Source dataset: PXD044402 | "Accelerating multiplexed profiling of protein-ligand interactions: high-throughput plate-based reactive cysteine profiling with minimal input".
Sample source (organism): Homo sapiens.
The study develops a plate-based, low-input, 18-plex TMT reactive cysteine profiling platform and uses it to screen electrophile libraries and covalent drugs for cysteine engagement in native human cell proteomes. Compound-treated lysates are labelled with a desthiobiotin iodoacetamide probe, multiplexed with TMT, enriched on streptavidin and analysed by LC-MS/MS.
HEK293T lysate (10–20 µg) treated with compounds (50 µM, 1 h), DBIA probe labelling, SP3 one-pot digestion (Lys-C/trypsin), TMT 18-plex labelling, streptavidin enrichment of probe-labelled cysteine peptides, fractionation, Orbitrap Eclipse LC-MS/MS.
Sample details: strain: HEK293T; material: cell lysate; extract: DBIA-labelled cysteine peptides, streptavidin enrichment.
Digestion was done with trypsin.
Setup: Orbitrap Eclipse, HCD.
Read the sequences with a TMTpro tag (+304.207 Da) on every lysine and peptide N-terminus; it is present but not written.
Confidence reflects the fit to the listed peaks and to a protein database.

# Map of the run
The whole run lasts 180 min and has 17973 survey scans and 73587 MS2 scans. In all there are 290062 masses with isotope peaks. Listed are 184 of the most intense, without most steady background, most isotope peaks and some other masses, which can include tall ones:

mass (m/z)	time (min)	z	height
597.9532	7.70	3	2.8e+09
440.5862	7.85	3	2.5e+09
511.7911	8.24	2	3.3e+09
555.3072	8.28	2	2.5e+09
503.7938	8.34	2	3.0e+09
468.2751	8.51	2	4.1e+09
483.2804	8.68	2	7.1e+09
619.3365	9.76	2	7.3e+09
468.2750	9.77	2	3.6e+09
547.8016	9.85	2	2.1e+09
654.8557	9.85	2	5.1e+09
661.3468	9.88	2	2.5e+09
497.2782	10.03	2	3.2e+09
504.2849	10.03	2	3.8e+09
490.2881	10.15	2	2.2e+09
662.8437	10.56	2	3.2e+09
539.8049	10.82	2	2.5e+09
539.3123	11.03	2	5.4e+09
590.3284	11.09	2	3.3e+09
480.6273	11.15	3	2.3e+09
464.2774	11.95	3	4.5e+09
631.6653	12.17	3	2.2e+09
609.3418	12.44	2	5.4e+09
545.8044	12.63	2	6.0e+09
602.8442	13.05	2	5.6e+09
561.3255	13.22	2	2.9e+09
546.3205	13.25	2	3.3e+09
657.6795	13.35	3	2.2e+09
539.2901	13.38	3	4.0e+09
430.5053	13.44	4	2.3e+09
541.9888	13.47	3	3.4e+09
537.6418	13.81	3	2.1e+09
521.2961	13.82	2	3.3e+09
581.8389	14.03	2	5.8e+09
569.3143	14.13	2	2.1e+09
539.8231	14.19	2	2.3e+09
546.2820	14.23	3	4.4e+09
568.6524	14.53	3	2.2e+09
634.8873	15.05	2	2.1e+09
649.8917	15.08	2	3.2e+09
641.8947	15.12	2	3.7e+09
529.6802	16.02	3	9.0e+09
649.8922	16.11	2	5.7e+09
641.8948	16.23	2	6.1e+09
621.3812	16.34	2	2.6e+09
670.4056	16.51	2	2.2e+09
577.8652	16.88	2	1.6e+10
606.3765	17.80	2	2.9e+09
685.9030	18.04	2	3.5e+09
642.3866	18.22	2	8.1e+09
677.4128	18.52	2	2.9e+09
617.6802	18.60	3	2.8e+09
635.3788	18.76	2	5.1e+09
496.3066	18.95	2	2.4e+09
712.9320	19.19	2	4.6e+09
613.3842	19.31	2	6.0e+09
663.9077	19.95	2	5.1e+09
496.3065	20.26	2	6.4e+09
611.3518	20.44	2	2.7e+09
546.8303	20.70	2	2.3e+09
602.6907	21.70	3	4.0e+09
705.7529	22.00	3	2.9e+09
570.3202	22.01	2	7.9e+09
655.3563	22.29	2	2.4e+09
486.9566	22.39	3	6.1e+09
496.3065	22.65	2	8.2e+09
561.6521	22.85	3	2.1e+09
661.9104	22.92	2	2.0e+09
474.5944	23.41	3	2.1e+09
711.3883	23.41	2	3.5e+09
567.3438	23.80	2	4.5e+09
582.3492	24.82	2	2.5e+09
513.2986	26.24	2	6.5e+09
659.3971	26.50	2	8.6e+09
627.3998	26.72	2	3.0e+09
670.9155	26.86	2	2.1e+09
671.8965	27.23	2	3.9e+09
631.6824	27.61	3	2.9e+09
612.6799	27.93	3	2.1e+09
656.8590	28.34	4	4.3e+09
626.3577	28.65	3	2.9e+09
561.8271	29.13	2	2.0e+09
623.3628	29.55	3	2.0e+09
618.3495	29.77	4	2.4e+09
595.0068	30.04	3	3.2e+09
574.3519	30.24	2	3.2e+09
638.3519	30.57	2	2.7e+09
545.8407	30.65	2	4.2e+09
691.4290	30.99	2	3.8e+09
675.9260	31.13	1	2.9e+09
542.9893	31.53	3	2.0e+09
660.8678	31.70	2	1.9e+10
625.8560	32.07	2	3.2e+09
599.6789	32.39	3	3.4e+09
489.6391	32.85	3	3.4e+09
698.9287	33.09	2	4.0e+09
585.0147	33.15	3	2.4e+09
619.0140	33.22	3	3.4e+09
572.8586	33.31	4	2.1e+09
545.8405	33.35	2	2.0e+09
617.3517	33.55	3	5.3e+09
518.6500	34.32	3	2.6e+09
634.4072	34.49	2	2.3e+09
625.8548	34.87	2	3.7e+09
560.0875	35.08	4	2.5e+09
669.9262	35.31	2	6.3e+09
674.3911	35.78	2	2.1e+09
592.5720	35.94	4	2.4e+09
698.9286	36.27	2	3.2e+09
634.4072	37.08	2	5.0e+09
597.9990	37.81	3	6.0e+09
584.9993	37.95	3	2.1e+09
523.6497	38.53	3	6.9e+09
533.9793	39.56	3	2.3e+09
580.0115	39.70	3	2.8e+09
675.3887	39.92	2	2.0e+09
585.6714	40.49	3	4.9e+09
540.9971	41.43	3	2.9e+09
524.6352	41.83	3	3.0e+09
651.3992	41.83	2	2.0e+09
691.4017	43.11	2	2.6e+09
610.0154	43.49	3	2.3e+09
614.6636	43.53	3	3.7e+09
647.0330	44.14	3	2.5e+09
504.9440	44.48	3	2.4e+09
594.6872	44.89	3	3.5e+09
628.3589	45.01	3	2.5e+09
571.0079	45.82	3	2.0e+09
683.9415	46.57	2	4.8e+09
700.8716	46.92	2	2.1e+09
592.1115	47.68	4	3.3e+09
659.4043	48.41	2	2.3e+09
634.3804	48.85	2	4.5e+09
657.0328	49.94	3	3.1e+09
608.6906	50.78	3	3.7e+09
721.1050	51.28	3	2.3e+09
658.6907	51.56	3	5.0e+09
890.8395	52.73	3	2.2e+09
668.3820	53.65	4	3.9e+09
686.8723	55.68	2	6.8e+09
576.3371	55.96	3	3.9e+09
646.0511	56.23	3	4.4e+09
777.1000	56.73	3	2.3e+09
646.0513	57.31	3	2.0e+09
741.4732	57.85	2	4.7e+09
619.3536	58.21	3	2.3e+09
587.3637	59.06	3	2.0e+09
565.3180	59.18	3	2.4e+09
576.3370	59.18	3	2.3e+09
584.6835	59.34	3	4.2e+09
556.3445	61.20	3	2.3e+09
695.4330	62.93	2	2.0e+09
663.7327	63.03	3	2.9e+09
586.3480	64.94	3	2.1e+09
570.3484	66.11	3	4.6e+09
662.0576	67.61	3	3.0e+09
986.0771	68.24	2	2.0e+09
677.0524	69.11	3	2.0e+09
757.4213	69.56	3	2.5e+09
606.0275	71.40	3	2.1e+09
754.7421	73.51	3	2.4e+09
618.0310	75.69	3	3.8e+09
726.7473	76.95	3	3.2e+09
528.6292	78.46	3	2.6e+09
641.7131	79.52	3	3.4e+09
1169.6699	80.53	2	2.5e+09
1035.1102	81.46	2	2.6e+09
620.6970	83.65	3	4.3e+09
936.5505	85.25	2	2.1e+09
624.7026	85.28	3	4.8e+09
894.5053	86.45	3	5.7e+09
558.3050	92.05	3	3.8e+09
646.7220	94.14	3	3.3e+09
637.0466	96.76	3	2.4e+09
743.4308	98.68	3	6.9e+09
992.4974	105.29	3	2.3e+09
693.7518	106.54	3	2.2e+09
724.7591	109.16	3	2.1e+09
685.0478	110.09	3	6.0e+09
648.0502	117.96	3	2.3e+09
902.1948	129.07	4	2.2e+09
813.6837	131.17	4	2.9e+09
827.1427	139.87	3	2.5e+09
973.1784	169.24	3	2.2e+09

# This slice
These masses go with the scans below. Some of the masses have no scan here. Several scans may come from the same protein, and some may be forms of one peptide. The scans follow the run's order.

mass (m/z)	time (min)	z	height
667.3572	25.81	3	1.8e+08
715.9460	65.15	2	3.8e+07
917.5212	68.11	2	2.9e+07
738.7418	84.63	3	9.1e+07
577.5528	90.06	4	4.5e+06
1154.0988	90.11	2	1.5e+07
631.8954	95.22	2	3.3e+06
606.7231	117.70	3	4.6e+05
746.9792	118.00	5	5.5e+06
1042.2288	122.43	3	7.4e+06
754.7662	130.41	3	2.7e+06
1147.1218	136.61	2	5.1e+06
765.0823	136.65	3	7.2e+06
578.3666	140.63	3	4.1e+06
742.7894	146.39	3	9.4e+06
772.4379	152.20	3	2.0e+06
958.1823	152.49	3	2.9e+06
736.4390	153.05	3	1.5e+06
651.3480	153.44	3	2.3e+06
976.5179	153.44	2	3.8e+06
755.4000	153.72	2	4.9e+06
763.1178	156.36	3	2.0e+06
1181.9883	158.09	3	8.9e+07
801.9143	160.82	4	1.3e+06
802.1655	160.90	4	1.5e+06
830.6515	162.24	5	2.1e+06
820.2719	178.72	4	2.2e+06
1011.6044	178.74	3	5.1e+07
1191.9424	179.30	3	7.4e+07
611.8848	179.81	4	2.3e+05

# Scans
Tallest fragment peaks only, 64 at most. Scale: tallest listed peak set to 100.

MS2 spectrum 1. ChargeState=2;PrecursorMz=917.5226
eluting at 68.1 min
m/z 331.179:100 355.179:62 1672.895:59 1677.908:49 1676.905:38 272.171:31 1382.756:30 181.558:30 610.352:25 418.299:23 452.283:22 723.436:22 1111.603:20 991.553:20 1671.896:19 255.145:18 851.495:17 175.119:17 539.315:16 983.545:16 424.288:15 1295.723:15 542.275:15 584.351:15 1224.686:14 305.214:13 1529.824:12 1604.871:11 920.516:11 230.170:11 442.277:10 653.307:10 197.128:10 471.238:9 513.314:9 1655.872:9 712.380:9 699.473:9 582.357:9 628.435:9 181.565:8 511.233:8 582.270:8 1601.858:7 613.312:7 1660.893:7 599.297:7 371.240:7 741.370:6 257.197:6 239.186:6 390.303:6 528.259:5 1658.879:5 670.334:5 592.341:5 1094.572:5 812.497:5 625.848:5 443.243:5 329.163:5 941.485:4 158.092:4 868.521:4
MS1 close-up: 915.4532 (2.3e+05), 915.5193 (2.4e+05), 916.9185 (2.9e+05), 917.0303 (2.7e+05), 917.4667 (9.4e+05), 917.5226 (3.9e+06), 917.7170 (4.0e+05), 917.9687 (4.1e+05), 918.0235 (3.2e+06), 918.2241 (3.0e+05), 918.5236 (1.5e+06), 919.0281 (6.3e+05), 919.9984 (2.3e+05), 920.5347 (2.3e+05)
Assignment: FSALVPAFDPRPGR 55%
Source protein: E3 ubiquitin-protein ligase HECTD1 (HECTD1, Q9ULT8), if the peptide is right
Identified fragments:
1382.756 y13+
610.352 b3+
452.283 b1+
723.436 b4+
1111.603 y10+
175.119 y1+
539.315 b2+
424.288 a1+
1295.723 y12+
1224.686 y11+
305.214 cleaved tag
592.341 b3-H2O+
1094.572 y10-NH3+
158.092 y1-NH3+

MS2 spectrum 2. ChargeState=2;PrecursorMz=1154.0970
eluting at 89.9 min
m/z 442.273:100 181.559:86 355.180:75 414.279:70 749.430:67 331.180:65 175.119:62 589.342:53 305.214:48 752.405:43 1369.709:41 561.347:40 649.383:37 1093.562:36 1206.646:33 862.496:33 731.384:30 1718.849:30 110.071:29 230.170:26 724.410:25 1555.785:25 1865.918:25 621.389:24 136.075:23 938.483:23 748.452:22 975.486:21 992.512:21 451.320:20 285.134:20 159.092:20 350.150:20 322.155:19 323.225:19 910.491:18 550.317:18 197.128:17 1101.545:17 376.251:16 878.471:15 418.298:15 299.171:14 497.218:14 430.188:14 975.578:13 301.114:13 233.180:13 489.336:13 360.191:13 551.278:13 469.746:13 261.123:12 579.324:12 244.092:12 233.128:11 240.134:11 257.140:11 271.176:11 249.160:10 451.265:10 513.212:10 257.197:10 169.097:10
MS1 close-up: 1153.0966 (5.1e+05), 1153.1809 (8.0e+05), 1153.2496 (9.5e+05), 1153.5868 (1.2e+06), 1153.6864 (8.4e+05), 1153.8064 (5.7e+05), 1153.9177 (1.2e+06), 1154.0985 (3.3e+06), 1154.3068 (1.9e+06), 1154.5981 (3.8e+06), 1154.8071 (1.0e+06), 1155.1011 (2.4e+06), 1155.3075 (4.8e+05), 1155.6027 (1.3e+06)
Assignment: HFYWYLTNEGIQYLR 99%
Source protein: Small ribosomal subunit protein eS10 (RPS10, P46783)
Identified fragments:
442.273 b1+
414.279 a1+
749.430 y6+
175.119 y1+
589.342 b2+
305.214 cleaved tag
752.405 b3+
1369.709 y11+
561.347 a2+
1093.562 y9+
1206.646 y10+
1718.849 y13+
110.071 immonium H
724.410 a3+
1555.785 y12+
1865.918 y14+
136.075 immonium Y
938.483 b4+
975.486 y8-NH3+
992.512 y8+
159.092 immonium W
350.150 int(YW)
322.155 int(YW-CO)
910.491 a4+
1101.545 b5+
878.471 y7+
299.171 int(GIQ)
497.218 int(FYW)
301.114 int(NEG)
579.324 y4+
244.092 int(NE)
271.176 y2-NH3+
451.265 y3+
513.212 int(YWY)

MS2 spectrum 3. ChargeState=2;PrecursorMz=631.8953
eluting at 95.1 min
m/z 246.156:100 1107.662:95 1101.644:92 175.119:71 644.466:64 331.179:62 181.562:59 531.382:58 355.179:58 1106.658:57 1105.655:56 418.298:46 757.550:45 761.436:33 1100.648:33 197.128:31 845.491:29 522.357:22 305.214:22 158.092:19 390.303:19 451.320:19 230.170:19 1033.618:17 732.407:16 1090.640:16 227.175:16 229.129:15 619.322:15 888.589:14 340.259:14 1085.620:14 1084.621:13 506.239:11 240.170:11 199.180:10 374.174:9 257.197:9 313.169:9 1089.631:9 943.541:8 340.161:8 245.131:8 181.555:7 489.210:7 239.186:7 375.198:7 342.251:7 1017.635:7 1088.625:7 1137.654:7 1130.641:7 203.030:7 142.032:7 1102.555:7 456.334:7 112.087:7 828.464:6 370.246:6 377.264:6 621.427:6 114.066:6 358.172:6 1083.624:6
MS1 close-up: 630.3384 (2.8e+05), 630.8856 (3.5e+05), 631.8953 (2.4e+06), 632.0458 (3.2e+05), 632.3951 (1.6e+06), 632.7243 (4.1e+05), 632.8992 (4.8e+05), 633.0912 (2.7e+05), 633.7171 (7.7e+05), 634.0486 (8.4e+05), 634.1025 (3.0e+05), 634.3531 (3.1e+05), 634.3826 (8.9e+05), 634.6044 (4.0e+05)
Assignment: LLILMEAR 99%
Source protein: Isoleucine--tRNA ligase, cytoplasmic (IARS1, P41252)
Identified fragments:
246.156 y2+
175.119 y1+
644.466 b3+
531.382 b2+
418.298 b1+
757.550 b4+
845.491 y7+
305.214 cleaved tag
158.092 y1-NH3+
390.303 a1+
732.407 y6+
229.129 y2-NH3+
619.322 y5+
888.589 b5+
340.259 int(LIL)
506.239 y4+
374.174 int(LME)
489.210 y4-NH3+
375.198 y3+
1017.635 b6+
112.087 immonium R-NH3
828.464 y7-NH3+
358.172 y3-NH3+

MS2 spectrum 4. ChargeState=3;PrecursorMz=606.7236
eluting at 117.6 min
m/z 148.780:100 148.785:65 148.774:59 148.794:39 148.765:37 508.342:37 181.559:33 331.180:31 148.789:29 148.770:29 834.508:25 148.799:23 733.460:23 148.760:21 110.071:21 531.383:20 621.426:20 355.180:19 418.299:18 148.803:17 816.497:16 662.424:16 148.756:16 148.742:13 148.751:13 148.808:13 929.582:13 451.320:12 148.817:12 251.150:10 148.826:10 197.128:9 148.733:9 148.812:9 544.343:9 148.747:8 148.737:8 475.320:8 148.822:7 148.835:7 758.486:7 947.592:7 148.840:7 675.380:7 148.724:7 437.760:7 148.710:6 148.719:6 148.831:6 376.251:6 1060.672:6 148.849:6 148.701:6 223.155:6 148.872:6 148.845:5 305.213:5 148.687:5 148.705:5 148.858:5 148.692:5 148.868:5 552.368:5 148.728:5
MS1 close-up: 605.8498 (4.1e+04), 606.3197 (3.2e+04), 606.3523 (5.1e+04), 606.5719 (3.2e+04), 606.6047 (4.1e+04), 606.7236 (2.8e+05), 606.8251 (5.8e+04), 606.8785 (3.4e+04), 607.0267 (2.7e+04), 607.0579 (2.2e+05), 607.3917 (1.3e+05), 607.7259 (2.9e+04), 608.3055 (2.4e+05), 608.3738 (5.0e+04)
Assignment: LLMATILHLGK 99%
Source protein: Coatomer subunit beta (COPB1, P53618)
Identified fragments:
508.342 y2+
834.508 b5+
733.460 b4+
110.071 immonium H
531.383 b2+
621.426 y3+
418.299 b1+
816.497 b5-H2O+
662.424 b3+
929.582 b6-H2O+
451.320 y1+
758.486 y4+
947.592 b6+
1060.672 b7+
305.213 cleaved tag

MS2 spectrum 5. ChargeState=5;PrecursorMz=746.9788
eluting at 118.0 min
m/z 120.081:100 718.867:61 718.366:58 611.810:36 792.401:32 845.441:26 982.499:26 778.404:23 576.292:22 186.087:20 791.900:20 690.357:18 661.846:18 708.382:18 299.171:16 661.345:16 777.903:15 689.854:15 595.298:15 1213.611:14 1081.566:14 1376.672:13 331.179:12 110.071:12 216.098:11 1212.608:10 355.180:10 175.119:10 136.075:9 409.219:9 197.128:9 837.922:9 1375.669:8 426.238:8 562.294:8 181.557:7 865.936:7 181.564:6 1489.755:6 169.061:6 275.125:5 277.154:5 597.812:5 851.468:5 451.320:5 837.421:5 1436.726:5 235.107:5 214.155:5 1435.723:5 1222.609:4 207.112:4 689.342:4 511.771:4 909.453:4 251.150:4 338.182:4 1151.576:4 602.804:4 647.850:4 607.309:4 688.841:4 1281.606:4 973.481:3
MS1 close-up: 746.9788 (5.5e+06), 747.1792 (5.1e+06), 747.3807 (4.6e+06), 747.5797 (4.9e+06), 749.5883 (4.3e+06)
Assignment: FRQDGNEAVGGFFSQIGQLYMVHHLWAYR 99%
Source protein: Protein NipSnap homolog 2 (NIPSNAP2, O75323)
Identified fragments:
120.081 immonium F
718.867 b11++ isotope
718.366 b11++
611.810 b8++
792.401 b12++ isotope
845.441 y6+
982.499 y7+
576.292 b7++
186.087 int(GQ)
791.900 b12++
690.357 b10++ isotope
661.846 b9++ isotope
708.382 y5+
299.171 int(QIG)
661.345 b9++
689.854 b10++
595.298 y4+
1213.611 y9+ isotope
1081.566 y8+
1376.672 y10+ isotope
110.071 immonium H
216.098 int(SQ)
1212.608 y9+
175.119 y1+
136.075 immonium Y
409.219 y3+
837.922 y13++ isotope
1375.669 y10+
426.238 b4++
275.125 int(HH)
277.154 int(LY)
851.468 b4+
837.421 y13++
1436.726 b11+ isotope
235.107 int(FS)
1435.723 b11+
1222.609 b8+
207.112 int(FS-CO)
511.771 b6++
251.150 int(HL)
338.182 y2+
1151.576 b7+
602.804 b8-H2O++

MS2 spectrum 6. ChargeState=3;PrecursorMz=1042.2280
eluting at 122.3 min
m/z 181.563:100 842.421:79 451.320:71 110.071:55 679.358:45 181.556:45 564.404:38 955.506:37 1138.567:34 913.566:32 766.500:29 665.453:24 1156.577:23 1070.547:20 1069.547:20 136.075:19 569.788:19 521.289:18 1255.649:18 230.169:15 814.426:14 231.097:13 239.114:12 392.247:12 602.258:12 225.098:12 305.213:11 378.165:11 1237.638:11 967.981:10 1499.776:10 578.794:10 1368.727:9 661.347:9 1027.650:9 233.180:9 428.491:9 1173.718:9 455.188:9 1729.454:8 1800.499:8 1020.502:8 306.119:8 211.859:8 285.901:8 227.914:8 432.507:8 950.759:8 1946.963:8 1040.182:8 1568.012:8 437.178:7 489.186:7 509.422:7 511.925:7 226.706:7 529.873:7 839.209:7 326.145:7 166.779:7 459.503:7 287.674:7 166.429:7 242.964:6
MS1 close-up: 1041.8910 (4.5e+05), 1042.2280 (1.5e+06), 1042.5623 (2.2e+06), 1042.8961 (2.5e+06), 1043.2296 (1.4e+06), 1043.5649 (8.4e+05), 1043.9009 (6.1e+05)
Assignment: SEGTYLNSVIESHTEFIFTTIK 99%
Source protein: Isoleucine--tRNA ligase, cytoplasmic (IARS1, P41252)
Identified fragments:
842.421 b5+
451.320 y1+
110.071 immonium H
679.358 b4+
564.404 y2+
955.506 b6+
1138.567 b8-H2O+
913.566 y5+
766.500 y4+
665.453 y3+
1156.577 b8+
1070.547 b7+ isotope
1069.547 b7+
136.075 immonium Y
521.289 b2+
1255.649 b9+
814.426 a5+
231.097 int(TE)
239.114 int(HT)
392.247 b1+
225.098 int(SH)
305.213 cleaved tag
378.165 int(TEF)
1237.638 b9-H2O+
1368.727 b10+
661.347 b4-H2O+
1173.718 y7+
455.188 int(ESHT)
326.145 int(SHT)

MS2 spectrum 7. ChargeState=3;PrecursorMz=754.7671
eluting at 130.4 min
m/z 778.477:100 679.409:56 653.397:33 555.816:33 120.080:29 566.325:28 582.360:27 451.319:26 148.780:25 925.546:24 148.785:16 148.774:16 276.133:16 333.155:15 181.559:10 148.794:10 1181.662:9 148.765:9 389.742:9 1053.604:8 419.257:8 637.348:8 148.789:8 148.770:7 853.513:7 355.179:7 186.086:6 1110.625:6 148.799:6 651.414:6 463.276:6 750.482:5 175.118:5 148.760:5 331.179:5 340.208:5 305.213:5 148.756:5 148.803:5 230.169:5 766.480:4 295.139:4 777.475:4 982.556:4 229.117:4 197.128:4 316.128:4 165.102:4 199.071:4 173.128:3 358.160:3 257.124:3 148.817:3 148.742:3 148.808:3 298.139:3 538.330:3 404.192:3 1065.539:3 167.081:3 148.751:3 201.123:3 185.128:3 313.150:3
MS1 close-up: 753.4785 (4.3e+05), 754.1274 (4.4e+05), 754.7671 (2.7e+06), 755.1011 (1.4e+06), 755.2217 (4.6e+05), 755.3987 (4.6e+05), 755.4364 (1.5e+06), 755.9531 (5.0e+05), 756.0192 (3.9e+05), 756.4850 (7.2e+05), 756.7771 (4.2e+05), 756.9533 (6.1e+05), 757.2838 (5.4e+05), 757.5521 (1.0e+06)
Assignment: NFLVFQGAVESIAMK 99%
Source protein: Structural maintenance of chromosomes protein 1A (SMC1A, Q14683)
Identified fragments:
778.477 b4+
679.409 b3+
653.397 y3+
120.080 immonium F
566.325 b2+
582.360 y2+
451.319 y1+
925.546 b5+
276.133 int(FQ)
333.155 int(FQG)
1181.662 b8+
1053.604 b6+
419.257 b1+
853.513 y5+
186.086 int(QG)
1110.625 b7+
651.414 a3+
750.482 a4+
305.213 cleaved tag
766.480 y4+
982.556 y6+
229.117 int(VE)
173.128 int(SI-CO)
257.124 int(QGA)
538.330 a2+
404.192 int(FQGA)
201.123 int(SI)
185.128 int(IA)

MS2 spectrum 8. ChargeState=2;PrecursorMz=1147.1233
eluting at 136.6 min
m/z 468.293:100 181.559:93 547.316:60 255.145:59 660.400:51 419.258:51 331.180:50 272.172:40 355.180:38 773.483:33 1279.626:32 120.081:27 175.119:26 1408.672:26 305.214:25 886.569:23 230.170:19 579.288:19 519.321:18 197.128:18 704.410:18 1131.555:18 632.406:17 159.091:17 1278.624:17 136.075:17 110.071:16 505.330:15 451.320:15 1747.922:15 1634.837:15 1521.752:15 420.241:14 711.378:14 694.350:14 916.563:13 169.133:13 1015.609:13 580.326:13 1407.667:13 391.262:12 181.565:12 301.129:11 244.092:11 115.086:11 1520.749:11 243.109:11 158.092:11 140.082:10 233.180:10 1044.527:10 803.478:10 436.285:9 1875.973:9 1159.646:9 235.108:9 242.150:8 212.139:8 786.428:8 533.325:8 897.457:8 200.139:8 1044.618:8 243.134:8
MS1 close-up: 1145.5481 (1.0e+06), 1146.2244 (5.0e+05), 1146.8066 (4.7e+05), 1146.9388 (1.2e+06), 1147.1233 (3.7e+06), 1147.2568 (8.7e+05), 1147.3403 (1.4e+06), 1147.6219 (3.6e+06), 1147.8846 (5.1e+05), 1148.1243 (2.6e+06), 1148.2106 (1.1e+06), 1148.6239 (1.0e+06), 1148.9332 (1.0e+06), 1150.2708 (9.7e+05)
Assignment: NQLLLEFSFWNEPVPR 99%
Source protein: Protein NipSnap homolog 2 (NIPSNAP2, O75323)
Identified fragments:
468.293 y4+
547.316 b2+
255.145 y2-NH3+
660.400 b3+
419.258 b1+
272.172 y2+
773.483 b4+
120.081 immonium F
175.119 y1+
305.214 cleaved tag
886.569 b5+
519.321 a2+
197.128 int(PV)
1131.555 y9+
632.406 a3+
159.091 immonium W
1278.624 y10+
1521.752 y12+ isotope
711.378 y6+
694.350 y6-NH3+
169.133 int(PV-CO)
1015.609 b6+
1407.667 y11+
391.262 a1+
301.129 int(WN)
244.092 int(NE)
1520.749 y12+
158.092 y1-NH3+
1044.527 y8+
235.108 int(FS)
242.150 int(QL)
897.457 y7+
243.134 int(LE)

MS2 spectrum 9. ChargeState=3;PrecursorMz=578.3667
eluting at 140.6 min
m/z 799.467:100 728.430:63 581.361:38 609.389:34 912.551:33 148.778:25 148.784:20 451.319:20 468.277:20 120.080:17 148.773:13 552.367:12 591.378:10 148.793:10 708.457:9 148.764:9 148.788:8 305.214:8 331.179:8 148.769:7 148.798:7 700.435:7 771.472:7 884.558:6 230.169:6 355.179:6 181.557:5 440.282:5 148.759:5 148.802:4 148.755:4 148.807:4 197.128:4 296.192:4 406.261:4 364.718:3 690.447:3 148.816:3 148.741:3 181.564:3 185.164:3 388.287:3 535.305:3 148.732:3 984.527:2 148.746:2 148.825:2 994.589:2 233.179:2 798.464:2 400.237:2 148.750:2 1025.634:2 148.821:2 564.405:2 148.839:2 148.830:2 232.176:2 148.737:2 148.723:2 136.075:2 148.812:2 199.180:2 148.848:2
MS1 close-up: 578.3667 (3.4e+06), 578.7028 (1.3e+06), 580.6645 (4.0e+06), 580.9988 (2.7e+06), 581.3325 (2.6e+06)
Assignment: YLFALLVGTK 99%
Source protein: Ubiquitin carboxyl-terminal hydrolase 25 (USP25, Q9UHP3)
Identified fragments:
799.467 b4+
728.430 b3+
581.361 b2+
609.389 y3+
912.551 b5+
451.319 y1+
468.277 b1+
120.080 immonium F
552.367 y2+
591.378 y3-H2O+
708.457 y4+
305.214 cleaved tag
700.435 a3+
771.472 a4+
884.558 a5+
440.282 a1+
296.192 y3-H2O++
690.447 y4-H2O+
1025.634 b6+
136.075 immonium Y

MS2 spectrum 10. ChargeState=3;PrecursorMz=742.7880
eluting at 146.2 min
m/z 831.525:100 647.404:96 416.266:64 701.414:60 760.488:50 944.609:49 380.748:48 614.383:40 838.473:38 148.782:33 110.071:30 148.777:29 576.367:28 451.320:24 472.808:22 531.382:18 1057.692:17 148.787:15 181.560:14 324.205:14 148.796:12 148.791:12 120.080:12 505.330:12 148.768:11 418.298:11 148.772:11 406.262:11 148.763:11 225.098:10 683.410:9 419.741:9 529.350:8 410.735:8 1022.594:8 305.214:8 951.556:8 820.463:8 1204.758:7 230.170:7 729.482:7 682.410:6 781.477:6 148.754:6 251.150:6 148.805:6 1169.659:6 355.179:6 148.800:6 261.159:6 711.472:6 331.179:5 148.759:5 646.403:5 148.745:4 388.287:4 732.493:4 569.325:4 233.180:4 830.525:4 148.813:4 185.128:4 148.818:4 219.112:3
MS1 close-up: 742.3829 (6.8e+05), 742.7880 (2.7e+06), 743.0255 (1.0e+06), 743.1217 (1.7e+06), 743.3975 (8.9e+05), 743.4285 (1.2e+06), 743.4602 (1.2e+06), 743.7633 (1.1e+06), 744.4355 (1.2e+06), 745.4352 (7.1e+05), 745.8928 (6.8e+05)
Assignment: TVAALALLFAIHSYK 99%
Source protein: Structural maintenance of chromosomes protein 1A (SMC1A, Q14683)
Identified fragments:
831.525 b6+
647.404 b4+
701.414 y3+
760.488 b5+
944.609 b7+
614.383 y2+
838.473 y4+
110.071 immonium H
576.367 b3+
451.320 y1+
1057.692 b8+
120.080 immonium F
505.330 b2+
406.262 b1+
225.098 int(HS)
683.410 y3-H2O+
419.741 y4++
410.735 y4-H2O++
1022.594 y6+
305.214 cleaved tag
951.556 y5+
820.463 y4-H2O+
1204.758 b9+
781.477 y11-H2O++
251.150 int(IH)
1169.659 y7+
261.159 int(LF)
732.493 a5+
185.128 int(AL)
219.112 int(FA)

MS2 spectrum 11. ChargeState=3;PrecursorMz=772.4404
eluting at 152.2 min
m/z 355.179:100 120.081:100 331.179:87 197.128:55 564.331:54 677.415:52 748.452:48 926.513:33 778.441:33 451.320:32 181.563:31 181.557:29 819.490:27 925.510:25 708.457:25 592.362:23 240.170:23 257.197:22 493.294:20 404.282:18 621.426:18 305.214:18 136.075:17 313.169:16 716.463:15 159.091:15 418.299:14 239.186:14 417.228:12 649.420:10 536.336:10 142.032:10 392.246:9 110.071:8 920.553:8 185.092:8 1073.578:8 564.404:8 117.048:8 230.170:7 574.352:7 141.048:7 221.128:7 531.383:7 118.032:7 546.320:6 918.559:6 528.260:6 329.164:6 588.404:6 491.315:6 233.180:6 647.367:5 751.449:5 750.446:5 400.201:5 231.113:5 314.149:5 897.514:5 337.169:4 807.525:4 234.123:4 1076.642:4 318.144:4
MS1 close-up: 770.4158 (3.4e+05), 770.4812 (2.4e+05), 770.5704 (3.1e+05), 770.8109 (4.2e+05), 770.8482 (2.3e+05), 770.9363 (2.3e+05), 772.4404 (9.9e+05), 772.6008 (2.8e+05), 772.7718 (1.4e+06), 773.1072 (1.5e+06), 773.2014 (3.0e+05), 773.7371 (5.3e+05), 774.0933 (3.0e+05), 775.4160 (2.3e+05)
Assignment: VSTWFFTTFSVSGLK 99%
Source protein: Ganglioside-induced differentiation-associated protein 2 (GDAP2, Q9NXN4)
Identified fragments:
120.081 immonium F
778.441 b4+
451.320 y1+
925.510 b5+
708.457 y4+
592.362 b3+
404.282 b1+
621.426 y3+
305.214 cleaved tag
159.091 immonium W
564.404 y2+
574.352 b3-H2O+
491.315 b2+
750.446 a4+
897.514 a5+
807.525 y5+

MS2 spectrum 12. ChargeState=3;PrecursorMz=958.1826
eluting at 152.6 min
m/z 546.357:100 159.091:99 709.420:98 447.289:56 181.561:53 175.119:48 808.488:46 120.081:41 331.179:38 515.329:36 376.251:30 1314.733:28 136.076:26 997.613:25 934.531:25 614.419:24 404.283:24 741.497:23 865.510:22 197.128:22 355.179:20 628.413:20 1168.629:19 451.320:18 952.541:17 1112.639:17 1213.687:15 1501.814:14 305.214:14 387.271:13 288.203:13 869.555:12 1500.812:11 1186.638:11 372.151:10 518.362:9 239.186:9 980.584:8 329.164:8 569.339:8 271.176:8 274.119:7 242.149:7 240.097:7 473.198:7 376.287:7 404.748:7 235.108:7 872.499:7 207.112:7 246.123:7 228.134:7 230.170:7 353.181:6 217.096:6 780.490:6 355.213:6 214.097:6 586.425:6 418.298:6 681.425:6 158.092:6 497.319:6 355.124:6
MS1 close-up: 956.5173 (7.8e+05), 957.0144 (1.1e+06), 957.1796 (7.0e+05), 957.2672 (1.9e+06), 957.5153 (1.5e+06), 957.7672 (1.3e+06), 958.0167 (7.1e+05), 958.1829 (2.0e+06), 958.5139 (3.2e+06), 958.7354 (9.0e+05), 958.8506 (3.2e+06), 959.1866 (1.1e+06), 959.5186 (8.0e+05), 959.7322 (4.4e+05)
Assignment: AAVYVGSFSWWTTDQQLIQVIR 99%
Source protein: Cleavage and polyadenylation specificity factor subunit 7 (CPSF7, Q8N684)
Identified fragments:
546.357 b3+
159.091 immonium W
709.420 b4+
447.289 b2+
175.119 y1+
808.488 b5+
120.081 immonium F
515.329 y4+
376.251 b1+
1314.733 y11+
136.076 immonium Y
997.613 y8+
934.531 b7-H2O+
741.497 y6+
865.510 b6+
628.413 y5+
1168.629 b9-H2O+
952.541 b7+
1112.639 y9+
1213.687 y10+
1501.814 y12+ isotope
305.214 cleaved tag
387.271 y3+
288.203 y2+
869.555 y7+
1500.812 y12+
1186.638 b9+
372.151 int(DQQ)
518.362 a3+
980.584 y8-NH3+
271.176 y2-NH3+
274.119 int(SW)
242.149 int(QL)
473.198 int(TDQQ)
235.108 int(SF)
207.112 int(SF-CO)
246.123 int(SW-CO)
228.134 int(QV)
217.096 int(SF-H2O)
780.490 a5+
681.425 a4+
158.092 y1-NH3+
497.319 y4-H2O+

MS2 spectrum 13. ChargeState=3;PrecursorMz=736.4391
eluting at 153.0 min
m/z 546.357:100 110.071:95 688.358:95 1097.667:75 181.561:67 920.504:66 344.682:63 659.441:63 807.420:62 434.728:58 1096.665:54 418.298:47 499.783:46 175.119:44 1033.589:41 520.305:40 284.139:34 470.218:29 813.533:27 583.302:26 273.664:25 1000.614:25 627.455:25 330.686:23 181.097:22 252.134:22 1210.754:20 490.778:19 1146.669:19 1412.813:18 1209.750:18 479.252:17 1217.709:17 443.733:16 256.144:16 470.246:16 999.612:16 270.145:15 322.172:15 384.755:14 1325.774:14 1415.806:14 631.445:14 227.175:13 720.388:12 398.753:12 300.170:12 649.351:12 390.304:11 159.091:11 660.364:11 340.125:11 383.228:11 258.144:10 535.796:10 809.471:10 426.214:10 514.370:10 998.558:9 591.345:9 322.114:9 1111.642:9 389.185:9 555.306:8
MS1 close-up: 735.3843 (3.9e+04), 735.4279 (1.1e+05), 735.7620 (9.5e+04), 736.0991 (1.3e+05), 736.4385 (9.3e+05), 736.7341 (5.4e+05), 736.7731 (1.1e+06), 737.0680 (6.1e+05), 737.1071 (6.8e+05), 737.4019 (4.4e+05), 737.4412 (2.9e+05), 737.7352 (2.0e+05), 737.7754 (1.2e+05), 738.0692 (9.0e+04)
Assignment: IQLHSDLPWWLILIR 99%
Source protein: Phosphatidylinositide phosphatase SAC2 (INPP5F, Q9Y2H2)
Identified fragments:
546.357 b2+
110.071 immonium H
659.441 b3+
1096.665 y8+
418.298 b1+
499.783 b6++
175.119 y1+
470.218 int(PWW)
813.533 y6+
583.302 int(LPWW)
627.455 y5+
1210.754 y9+ isotope
490.778 b6-H2O++
1209.750 y9+
999.612 y7+
631.445 a3+
398.753 b4++
390.304 a1+
159.091 immonium W
340.125 int(HSD)
809.471 int(PWWLIL)
514.370 y4+
998.558 b6+
322.114 int(HSD-H2O)
1111.642 b7+

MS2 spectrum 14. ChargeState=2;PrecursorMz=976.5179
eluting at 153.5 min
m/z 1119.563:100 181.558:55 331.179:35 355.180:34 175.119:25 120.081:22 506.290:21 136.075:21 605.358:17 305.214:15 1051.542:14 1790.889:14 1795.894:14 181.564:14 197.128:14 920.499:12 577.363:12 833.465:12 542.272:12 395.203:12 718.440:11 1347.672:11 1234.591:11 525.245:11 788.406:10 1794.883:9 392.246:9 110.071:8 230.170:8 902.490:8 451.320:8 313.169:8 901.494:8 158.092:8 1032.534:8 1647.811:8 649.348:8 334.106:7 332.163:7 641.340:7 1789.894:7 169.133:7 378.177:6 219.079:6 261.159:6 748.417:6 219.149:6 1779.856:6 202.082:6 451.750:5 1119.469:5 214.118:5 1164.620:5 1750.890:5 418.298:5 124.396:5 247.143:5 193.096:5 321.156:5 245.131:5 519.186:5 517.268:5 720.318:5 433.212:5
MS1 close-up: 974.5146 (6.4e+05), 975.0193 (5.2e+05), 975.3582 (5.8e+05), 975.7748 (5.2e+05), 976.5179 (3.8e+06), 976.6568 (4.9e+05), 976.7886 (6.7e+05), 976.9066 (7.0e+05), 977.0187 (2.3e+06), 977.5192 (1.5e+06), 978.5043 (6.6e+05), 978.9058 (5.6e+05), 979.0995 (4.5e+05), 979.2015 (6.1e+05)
Assignment: SNVIDSMLFVFGYR 99%
Source protein: Structural maintenance of chromosomes protein 4 (SMC4, Q9NTJ3)
Identified fragments:
1119.563 y9+
175.119 y1+
120.081 immonium F
506.290 b2+
136.075 immonium Y
605.358 b3+
305.214 cleaved tag
1051.542 b7+
920.499 b6+
577.363 a3+
833.465 b5+
542.272 y4+
395.203 y3+
718.440 b4+
1347.672 y11+
1234.591 y10+
525.245 y4-NH3+
788.406 y6+
392.246 b1+
902.490 b6-H2O+
901.494 y7+
158.092 y1-NH3+
1032.534 y8+
334.106 int(DSM)
332.163 int(SML)
641.340 y5+
378.177 y3-NH3+
219.079 int(SM)
261.159 int(LF)
219.149 int(FV-CO)
214.118 int(NV)
1164.620 b8+
247.143 int(FV)
321.156 y2-NH3+
245.131 int(ML)

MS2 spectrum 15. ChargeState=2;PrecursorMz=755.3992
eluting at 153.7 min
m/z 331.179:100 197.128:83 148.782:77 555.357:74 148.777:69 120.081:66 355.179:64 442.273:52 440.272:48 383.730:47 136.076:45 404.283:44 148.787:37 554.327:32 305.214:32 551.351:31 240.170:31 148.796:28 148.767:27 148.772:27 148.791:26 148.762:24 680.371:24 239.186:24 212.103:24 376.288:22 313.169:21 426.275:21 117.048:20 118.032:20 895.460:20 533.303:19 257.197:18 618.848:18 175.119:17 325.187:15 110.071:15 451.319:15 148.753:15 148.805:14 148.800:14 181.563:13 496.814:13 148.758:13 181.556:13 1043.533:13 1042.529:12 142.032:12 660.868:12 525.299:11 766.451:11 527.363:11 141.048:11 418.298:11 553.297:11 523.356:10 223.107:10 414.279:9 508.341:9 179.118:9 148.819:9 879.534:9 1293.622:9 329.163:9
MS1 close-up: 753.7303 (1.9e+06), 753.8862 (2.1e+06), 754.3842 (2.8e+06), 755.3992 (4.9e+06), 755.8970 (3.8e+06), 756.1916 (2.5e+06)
Assignment: YFSQFGTVTR 60%
Source protein: MKI67 FHA domain-interacting nucleolar phosphoprotein (NIFK, Q9BYG3), if the peptide is right
Identified fragments:
120.081 immonium F
136.076 immonium Y
305.214 cleaved tag
680.371 y6+
895.460 y8+
533.303 y5+
175.119 y1+
1043.533 y9+ isotope
1042.529 y9+

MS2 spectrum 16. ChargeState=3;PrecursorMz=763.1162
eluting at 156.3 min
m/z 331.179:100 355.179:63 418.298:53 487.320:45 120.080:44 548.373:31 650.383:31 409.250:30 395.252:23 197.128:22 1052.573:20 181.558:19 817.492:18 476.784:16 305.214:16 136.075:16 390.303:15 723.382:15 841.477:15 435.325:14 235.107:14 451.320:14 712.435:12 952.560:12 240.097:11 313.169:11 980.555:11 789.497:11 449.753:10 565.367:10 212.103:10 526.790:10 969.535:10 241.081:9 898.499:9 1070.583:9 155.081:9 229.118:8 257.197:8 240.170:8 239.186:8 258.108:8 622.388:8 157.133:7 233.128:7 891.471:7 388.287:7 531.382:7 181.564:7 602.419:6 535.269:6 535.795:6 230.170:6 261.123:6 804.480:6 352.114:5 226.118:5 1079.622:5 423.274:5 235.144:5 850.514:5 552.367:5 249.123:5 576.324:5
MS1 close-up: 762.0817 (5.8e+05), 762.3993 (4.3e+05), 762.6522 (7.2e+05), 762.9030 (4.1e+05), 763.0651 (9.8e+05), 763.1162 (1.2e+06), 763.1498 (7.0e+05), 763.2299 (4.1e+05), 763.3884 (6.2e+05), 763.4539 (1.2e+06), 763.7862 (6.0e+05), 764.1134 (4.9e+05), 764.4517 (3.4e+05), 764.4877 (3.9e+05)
Assignment: LFFEGATVVILNMPK 99%
Source protein: Protein AAR2 homolog (AAR2, Q9Y312)
Identified fragments:
418.298 b1+
120.080 immonium F
548.373 y2+
1052.573 b7-H2O+
305.214 cleaved tag
390.303 a1+
841.477 b4+
451.320 y1+
712.435 b3+
240.097 int(EGA-H2O)
565.367 b2+
969.535 b6+
898.499 b5+
1070.583 b7+
258.108 int(EGA)

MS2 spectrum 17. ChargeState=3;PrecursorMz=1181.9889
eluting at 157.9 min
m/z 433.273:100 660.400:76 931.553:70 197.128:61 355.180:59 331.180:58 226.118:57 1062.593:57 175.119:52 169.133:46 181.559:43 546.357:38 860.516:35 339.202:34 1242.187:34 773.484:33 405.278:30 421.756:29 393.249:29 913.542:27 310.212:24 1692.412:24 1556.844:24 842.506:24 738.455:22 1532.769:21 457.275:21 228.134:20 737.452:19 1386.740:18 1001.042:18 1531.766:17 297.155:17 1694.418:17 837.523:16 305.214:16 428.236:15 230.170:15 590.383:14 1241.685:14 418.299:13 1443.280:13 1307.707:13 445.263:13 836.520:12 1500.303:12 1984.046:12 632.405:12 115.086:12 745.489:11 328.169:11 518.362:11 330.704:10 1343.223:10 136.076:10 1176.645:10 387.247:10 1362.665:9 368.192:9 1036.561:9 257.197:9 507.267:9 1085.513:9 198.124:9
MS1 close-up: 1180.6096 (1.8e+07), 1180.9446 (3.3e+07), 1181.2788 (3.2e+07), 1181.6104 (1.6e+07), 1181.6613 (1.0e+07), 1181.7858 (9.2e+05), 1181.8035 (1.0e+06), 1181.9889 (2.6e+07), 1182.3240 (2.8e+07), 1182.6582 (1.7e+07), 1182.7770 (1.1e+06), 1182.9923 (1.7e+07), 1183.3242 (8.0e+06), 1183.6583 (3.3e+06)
Assignment: LLYDM(+15.99)FVNFPDQPVVWREISIITSALR selected as M+1 50%
Source protein: Integrator complex subunit 10 (INTS10, Q9NVR2), if the peptide is right
Identified fragments:
660.400 y6+
175.119 y1+
860.516 y8+
773.484 y7+
421.756 y8-H2O++
842.506 y8-H2O+
305.214 cleaved tag
418.299 b1+
330.704 y6++
136.076 immonium Y
387.247 y7++

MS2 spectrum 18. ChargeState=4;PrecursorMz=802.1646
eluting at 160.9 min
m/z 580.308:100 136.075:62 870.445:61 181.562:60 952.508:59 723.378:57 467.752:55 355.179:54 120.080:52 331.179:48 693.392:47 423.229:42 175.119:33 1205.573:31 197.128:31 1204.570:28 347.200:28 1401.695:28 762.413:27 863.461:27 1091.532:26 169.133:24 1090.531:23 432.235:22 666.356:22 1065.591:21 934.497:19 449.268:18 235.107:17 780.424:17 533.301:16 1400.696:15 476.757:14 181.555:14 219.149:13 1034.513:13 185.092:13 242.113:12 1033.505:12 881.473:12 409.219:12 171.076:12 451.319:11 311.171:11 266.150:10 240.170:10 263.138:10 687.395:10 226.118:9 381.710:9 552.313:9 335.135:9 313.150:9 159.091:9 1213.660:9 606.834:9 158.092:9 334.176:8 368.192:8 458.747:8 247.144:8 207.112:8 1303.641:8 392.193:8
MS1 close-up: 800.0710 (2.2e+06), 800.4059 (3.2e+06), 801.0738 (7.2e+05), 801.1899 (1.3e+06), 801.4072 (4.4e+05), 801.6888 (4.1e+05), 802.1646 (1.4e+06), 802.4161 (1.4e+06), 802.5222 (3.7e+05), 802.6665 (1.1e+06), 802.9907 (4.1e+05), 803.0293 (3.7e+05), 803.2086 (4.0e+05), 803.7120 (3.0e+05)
Assignment: GSMLSTAIFVYAATSPVNGYFGGSLYAR selected as M+1 99%
Source protein: Transmembrane 9 superfamily member 3 (TM9SF3, Q9HD45)
Identified fragments:
580.308 b3+
136.075 immonium Y
870.445 y8+
952.508 b7+
723.378 y7+
120.080 immonium F
693.392 b4+
175.119 y1+
1205.573 y11+ isotope
197.128 int(PV)
1204.570 y11+
1401.695 y13+ isotope
762.413 b5-H2O+
863.461 b6-H2O+
1091.532 y10+ isotope
169.133 int(PV-CO)
1090.531 y10+
666.356 y6+
1065.591 b8+
934.497 b7-H2O+
449.268 b2+
235.107 int(YA)
780.424 b5+
1400.696 y13+
219.149 int(FV-CO)
1034.513 y9+ isotope
185.092 int(SP)
1033.505 y9+
881.473 b6+
409.219 y3+
311.171 int(PVN)
263.138 int(VY)
552.313 a3+
335.135 int(NGY)
158.092 y1-NH3+
334.176 int(VYA)
368.192 int(PVNG)
247.144 int(FV)
207.112 int(YA-CO)
1303.641 y12+
392.193 y3-NH3+

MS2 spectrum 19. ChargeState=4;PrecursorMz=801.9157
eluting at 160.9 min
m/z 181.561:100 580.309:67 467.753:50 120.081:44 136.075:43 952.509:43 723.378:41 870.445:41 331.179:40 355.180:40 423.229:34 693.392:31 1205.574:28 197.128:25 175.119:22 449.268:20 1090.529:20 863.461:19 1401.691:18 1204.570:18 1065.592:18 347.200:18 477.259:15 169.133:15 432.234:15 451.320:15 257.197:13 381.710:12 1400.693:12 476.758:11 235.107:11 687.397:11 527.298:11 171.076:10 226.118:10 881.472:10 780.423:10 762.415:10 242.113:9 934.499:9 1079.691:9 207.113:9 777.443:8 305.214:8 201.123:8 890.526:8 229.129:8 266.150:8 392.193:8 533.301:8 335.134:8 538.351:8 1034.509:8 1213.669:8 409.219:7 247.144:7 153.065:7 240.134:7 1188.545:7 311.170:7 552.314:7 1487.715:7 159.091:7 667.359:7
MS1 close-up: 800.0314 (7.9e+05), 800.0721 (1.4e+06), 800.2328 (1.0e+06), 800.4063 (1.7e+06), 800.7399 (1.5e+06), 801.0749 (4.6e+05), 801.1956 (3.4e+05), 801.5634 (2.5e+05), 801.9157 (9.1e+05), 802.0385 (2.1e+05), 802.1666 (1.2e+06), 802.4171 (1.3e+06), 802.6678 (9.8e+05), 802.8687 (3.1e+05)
Assignment: GSMLSTAIFVYAATSPVNGYFGGSLYAR 99%
Source protein: Transmembrane 9 superfamily member 3 (TM9SF3, Q9HD45)
Identified fragments:
580.309 b3+
120.081 immonium F
136.075 immonium Y
952.509 b7+
723.378 y7+
870.445 y8+
693.392 b4+
197.128 int(PV)
175.119 y1+
449.268 b2+
1090.529 y10+
863.461 b6-H2O+
1401.691 y13+ isotope
1204.570 y11+
1065.592 b8+
169.133 int(PV-CO)
1400.693 y13+
235.107 int(YA)
881.472 b6+
780.423 b5+
762.415 b5-H2O+
934.499 b7-H2O+
207.113 int(YA-CO)
305.214 cleaved tag
201.123 int(LS)
229.129 y2-NH3+
392.193 y3-NH3+
335.134 int(NGY)
409.219 y3+
247.144 int(FV)
311.170 int(PVN)
552.314 a3+
1487.715 y14+

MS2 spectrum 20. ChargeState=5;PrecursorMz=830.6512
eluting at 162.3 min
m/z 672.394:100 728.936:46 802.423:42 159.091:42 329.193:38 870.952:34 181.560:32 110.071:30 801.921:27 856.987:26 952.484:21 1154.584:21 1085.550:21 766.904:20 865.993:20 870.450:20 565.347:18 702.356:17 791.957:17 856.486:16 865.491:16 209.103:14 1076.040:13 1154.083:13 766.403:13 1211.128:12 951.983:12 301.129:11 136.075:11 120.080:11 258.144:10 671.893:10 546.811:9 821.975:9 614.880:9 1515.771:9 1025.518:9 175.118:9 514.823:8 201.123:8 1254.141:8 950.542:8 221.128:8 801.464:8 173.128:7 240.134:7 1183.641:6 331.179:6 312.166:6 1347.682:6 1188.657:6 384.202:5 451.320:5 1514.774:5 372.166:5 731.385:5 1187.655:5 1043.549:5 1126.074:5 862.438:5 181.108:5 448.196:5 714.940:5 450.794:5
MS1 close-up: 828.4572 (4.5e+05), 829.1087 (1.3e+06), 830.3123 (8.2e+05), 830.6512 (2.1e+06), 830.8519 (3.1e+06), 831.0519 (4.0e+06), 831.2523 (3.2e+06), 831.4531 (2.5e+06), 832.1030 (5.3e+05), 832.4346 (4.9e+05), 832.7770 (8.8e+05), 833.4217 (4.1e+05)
Assignment: KYGATVDLWSIGVTFYHAATGSLPFRPFEGPR 99%
Source protein: Serine/threonine-protein kinase TBK1 (TBK1, Q9UHD2)
Identified fragments:
672.394 b7++
728.936 b8++
802.423 y15++ isotope
159.091 immonium W
329.193 y3+
870.952 y16++ isotope
110.071 immonium H
801.921 y15++
856.987 b10-H2O++ isotope
952.484 y17++ isotope
1154.584 y21++ isotope
1085.550 y9-NH3+
766.904 y14++ isotope
865.993 b10++ isotope
870.450 y16++
565.347 b5++
702.356 y6+
856.486 b10-H2O++
865.491 b10++
209.103 int(HA)
1076.040 y19++
1154.083 y21++
766.403 y14++
951.983 y17++
301.129 int(YH)
136.075 immonium Y
120.080 immonium F
258.144 int(SIG)
821.975 b9++
614.880 b6++
1515.771 y14-NH3+ isotope
1025.518 y18++
175.118 y1+
514.823 b4++
201.123 int(TV)
1254.141 y23++
950.542 b12++
173.128 int(TV-CO)
240.134 int(SIG-H2O)
312.166 y3-NH3+
1514.774 y14-NH3+
372.166 int(YHA)
181.108 int(HA-CO)
448.196 int(FYH)
450.794 b2++

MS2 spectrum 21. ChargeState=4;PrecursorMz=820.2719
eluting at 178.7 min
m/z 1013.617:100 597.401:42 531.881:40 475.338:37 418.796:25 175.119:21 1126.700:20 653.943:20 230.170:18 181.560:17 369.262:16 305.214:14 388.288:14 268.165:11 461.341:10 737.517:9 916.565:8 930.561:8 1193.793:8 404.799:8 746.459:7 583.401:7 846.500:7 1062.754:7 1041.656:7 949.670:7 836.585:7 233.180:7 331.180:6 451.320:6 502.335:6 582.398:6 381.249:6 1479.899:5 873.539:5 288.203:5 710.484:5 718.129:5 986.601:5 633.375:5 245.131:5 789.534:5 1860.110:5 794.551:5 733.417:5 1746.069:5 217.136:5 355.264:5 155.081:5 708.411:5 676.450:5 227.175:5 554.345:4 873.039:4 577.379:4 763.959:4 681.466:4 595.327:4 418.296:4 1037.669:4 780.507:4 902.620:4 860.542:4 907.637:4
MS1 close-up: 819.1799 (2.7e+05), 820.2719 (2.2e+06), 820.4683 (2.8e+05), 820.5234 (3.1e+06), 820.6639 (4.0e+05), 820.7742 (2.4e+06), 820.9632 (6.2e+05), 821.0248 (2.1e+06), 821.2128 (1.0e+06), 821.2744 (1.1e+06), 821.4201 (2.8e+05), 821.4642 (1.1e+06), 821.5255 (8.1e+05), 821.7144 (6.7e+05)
Assignment: KVIIMILNGEKLPGLLMTIIR 99%
Source protein: Coatomer subunit beta (COPB1, P53618)
Identified fragments:
1013.617 y9+
597.401 b5++
531.881 b4++
475.338 b3++
418.796 b2++
175.119 y1+
1126.700 y10+
653.943 b6++
369.262 b1++
305.214 cleaved tag
268.165 int(LPG)
737.517 b1+
916.565 y8+
1193.793 b5+
746.459 y6+
1062.754 b4+
949.670 b3+
836.585 b2+
502.335 y4+
381.249 int(LPGL)
873.539 y13++ isotope
288.203 y2+
710.484 b7++
718.129 b11+++
986.601 y15++
633.375 y5+
245.131 int(IM)
733.417 int(NGEK)
217.136 int(IM-CO)
155.081 int(PG)
227.175 int(II)
873.039 y13++
860.542 b10++

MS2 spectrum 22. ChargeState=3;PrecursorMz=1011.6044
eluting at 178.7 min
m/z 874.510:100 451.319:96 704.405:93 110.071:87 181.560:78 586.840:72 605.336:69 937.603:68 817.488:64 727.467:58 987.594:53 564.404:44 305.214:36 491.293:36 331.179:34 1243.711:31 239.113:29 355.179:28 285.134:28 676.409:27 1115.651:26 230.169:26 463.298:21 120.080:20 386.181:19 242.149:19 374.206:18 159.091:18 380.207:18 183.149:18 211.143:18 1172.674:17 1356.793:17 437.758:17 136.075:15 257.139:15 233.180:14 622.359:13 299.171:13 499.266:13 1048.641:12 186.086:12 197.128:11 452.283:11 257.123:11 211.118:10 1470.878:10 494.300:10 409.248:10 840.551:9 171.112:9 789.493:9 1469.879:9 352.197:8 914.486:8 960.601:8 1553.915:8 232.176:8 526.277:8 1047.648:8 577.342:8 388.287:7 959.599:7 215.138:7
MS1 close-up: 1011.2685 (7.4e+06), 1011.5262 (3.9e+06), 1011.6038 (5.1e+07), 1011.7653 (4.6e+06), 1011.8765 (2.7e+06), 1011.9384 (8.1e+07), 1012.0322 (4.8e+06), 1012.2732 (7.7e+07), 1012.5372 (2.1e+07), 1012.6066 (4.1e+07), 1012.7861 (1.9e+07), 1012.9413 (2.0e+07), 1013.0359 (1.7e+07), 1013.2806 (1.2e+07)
Assignment: WNVLGLQGALLTHFLQPIYLK 99%
Source protein: Double-stranded RNA-specific adenosine deaminase (ADAR, P55265)
Identified fragments:
874.510 b5+
451.319 y1+
704.405 b3+
110.071 immonium H
605.336 b2+
937.603 y5+
817.488 b4+
727.467 y3+
987.594 b6+
564.404 y2+
305.214 cleaved tag
491.293 b1+
1243.711 b9+
239.113 int(TH)
285.134 int(HF)
676.409 a3+
1115.651 b7+
463.298 a1+
120.080 immonium F
386.181 int(THF)
242.149 int(LQ)
374.206 int(PIY)
159.091 immonium W
183.149 int(PI-CO)
211.143 int(PI)
1172.674 b8+
1356.793 b10+
136.075 immonium Y
257.139 int(HF-CO)
299.171 int(GLQ)
499.266 int(LTHF)
1048.641 y6-NH3+
186.086 int(QG)
197.128 int(LT-H2O)
257.123 int(QGA)
211.118 int(TH-CO)
1470.878 b11+ isotope
840.551 y4+
171.112 int(LG)
789.493 a4+
1469.879 b11+
352.197 int(LTH)
960.601 a6+ isotope
526.277 int(HFLQ)
577.342 a2+
959.599 a6+
215.138 int(LT)

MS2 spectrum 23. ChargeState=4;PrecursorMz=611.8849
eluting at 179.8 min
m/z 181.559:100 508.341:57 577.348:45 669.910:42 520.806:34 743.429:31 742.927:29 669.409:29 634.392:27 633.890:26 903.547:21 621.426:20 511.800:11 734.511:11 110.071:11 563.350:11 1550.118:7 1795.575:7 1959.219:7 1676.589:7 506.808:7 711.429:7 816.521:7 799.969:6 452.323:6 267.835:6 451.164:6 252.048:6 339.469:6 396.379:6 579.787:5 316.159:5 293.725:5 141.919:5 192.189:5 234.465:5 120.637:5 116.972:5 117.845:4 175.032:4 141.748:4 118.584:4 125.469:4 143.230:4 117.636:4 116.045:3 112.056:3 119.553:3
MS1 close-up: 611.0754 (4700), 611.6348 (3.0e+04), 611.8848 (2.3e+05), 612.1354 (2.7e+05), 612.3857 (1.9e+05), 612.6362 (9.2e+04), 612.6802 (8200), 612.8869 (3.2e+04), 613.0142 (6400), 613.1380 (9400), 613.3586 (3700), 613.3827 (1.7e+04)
Assignment: ILGDLSHLLAM(+15.99)ILLLGK 99%
Source protein: ER lumen protein-retaining receptor 3 (KDELR3, O43731)
Identified fragments:
508.341 y2+
577.348 b8++
669.910 b10++ isotope
520.806 b7++
743.429 b11++ isotope
742.927 b11++
669.409 b10++
634.392 b9++ isotope
633.890 b9++
903.547 b6+
621.426 y3+
511.800 b7-H2O++
734.511 y4+
110.071 immonium H
816.521 b5+

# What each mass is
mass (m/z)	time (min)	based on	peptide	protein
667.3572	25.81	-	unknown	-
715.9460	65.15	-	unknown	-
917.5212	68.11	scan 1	FSALVPAFDPRPGR (uncertain)	HECTD1, if the peptide is right
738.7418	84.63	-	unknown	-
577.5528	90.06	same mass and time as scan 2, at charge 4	HFYWYLTNEGIQYLR	RPS10
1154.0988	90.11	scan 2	HFYWYLTNEGIQYLR	RPS10
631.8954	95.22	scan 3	LLILMEAR	IARS1
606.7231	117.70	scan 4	LLMATILHLGK	COPB1
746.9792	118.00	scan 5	FRQDGNEAVGGFFSQIGQLYMVHHLWAYR	NIPSNAP2
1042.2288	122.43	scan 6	SEGTYLNSVIESHTEFIFTTIK	IARS1
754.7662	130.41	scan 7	NFLVFQGAVESIAMK	SMC1A
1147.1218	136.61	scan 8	NQLLLEFSFWNEPVPR	NIPSNAP2
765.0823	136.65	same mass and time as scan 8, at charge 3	NQLLLEFSFWNEPVPR	NIPSNAP2
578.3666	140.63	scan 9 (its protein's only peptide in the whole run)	YLFALLVGTK	USP25 (rests on one peptide)
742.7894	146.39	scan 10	TVAALALLFAIHSYK	SMC1A
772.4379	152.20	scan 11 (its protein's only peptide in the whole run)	VSTWFFTTFSVSGLK	GDAP2 (rests on one peptide)
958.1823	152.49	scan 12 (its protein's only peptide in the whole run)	AAVYVGSFSWWTTDQQLIQVIR	CPSF7 (rests on one peptide)
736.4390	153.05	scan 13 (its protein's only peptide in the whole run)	IQLHSDLPWWLILIR	INPP5F (rests on one peptide)
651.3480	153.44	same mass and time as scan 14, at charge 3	SNVIDSMLFVFGYR	SMC4
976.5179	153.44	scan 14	SNVIDSMLFVFGYR	SMC4
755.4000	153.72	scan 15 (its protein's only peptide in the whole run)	YFSQFGTVTR (uncertain)	NIFK, if the peptide is right (rests on one peptide)
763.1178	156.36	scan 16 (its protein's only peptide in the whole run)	LFFEGATVVILNMPK	AAR2 (rests on one peptide)
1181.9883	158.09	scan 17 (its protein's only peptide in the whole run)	LLYDM(+15.99)FVNFPDQPVVWREISIITSALR selected as M+1 (uncertain)	INTS10, if the peptide is right (rests on one peptide)
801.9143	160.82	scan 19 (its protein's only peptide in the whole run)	GSMLSTAIFVYAATSPVNGYFGGSLYAR	TM9SF3 (rests on one peptide)
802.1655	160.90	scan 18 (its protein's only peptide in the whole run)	GSMLSTAIFVYAATSPVNGYFGGSLYAR selected as M+1	TM9SF3 (rests on one peptide)
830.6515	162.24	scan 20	KYGATVDLWSIGVTFYHAATGSLPFRPFEGPR	TBK1
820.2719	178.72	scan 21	KVIIMILNGEKLPGLLMTIIR	COPB1
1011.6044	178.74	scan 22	WNVLGLQGALLTHFLQPIYLK	ADAR
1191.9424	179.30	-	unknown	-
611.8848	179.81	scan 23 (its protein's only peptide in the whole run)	ILGDLSHLLAM(+15.99)ILLLGK	KDELR3 (rests on one peptide)

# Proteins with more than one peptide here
- Scans 3 and 6: 2 peptides of Isoleucine--tRNA ligase, cytoplasmic (IARS1, P41252). These scans cover residues 255-262 and 1017-1038 of its 1262 residues.
- Scans 4 and 21: 2 peptides of Coatomer subunit beta (COPB1, P53618). These scans cover residues 44-64 and 587-597 of its 953 residues.
- Scans 5 and 8: 2 peptides of Protein NipSnap homolog 2 (NIPSNAP2, O75323). These scans cover residues 166-181 and 212-240 of its 286 residues.
- Scans 7 and 10: 2 peptides of Structural maintenance of chromosomes protein 1A (SMC1A, Q14683). These scans cover residues 132-146 and 1134-1148 of its 1233 residues.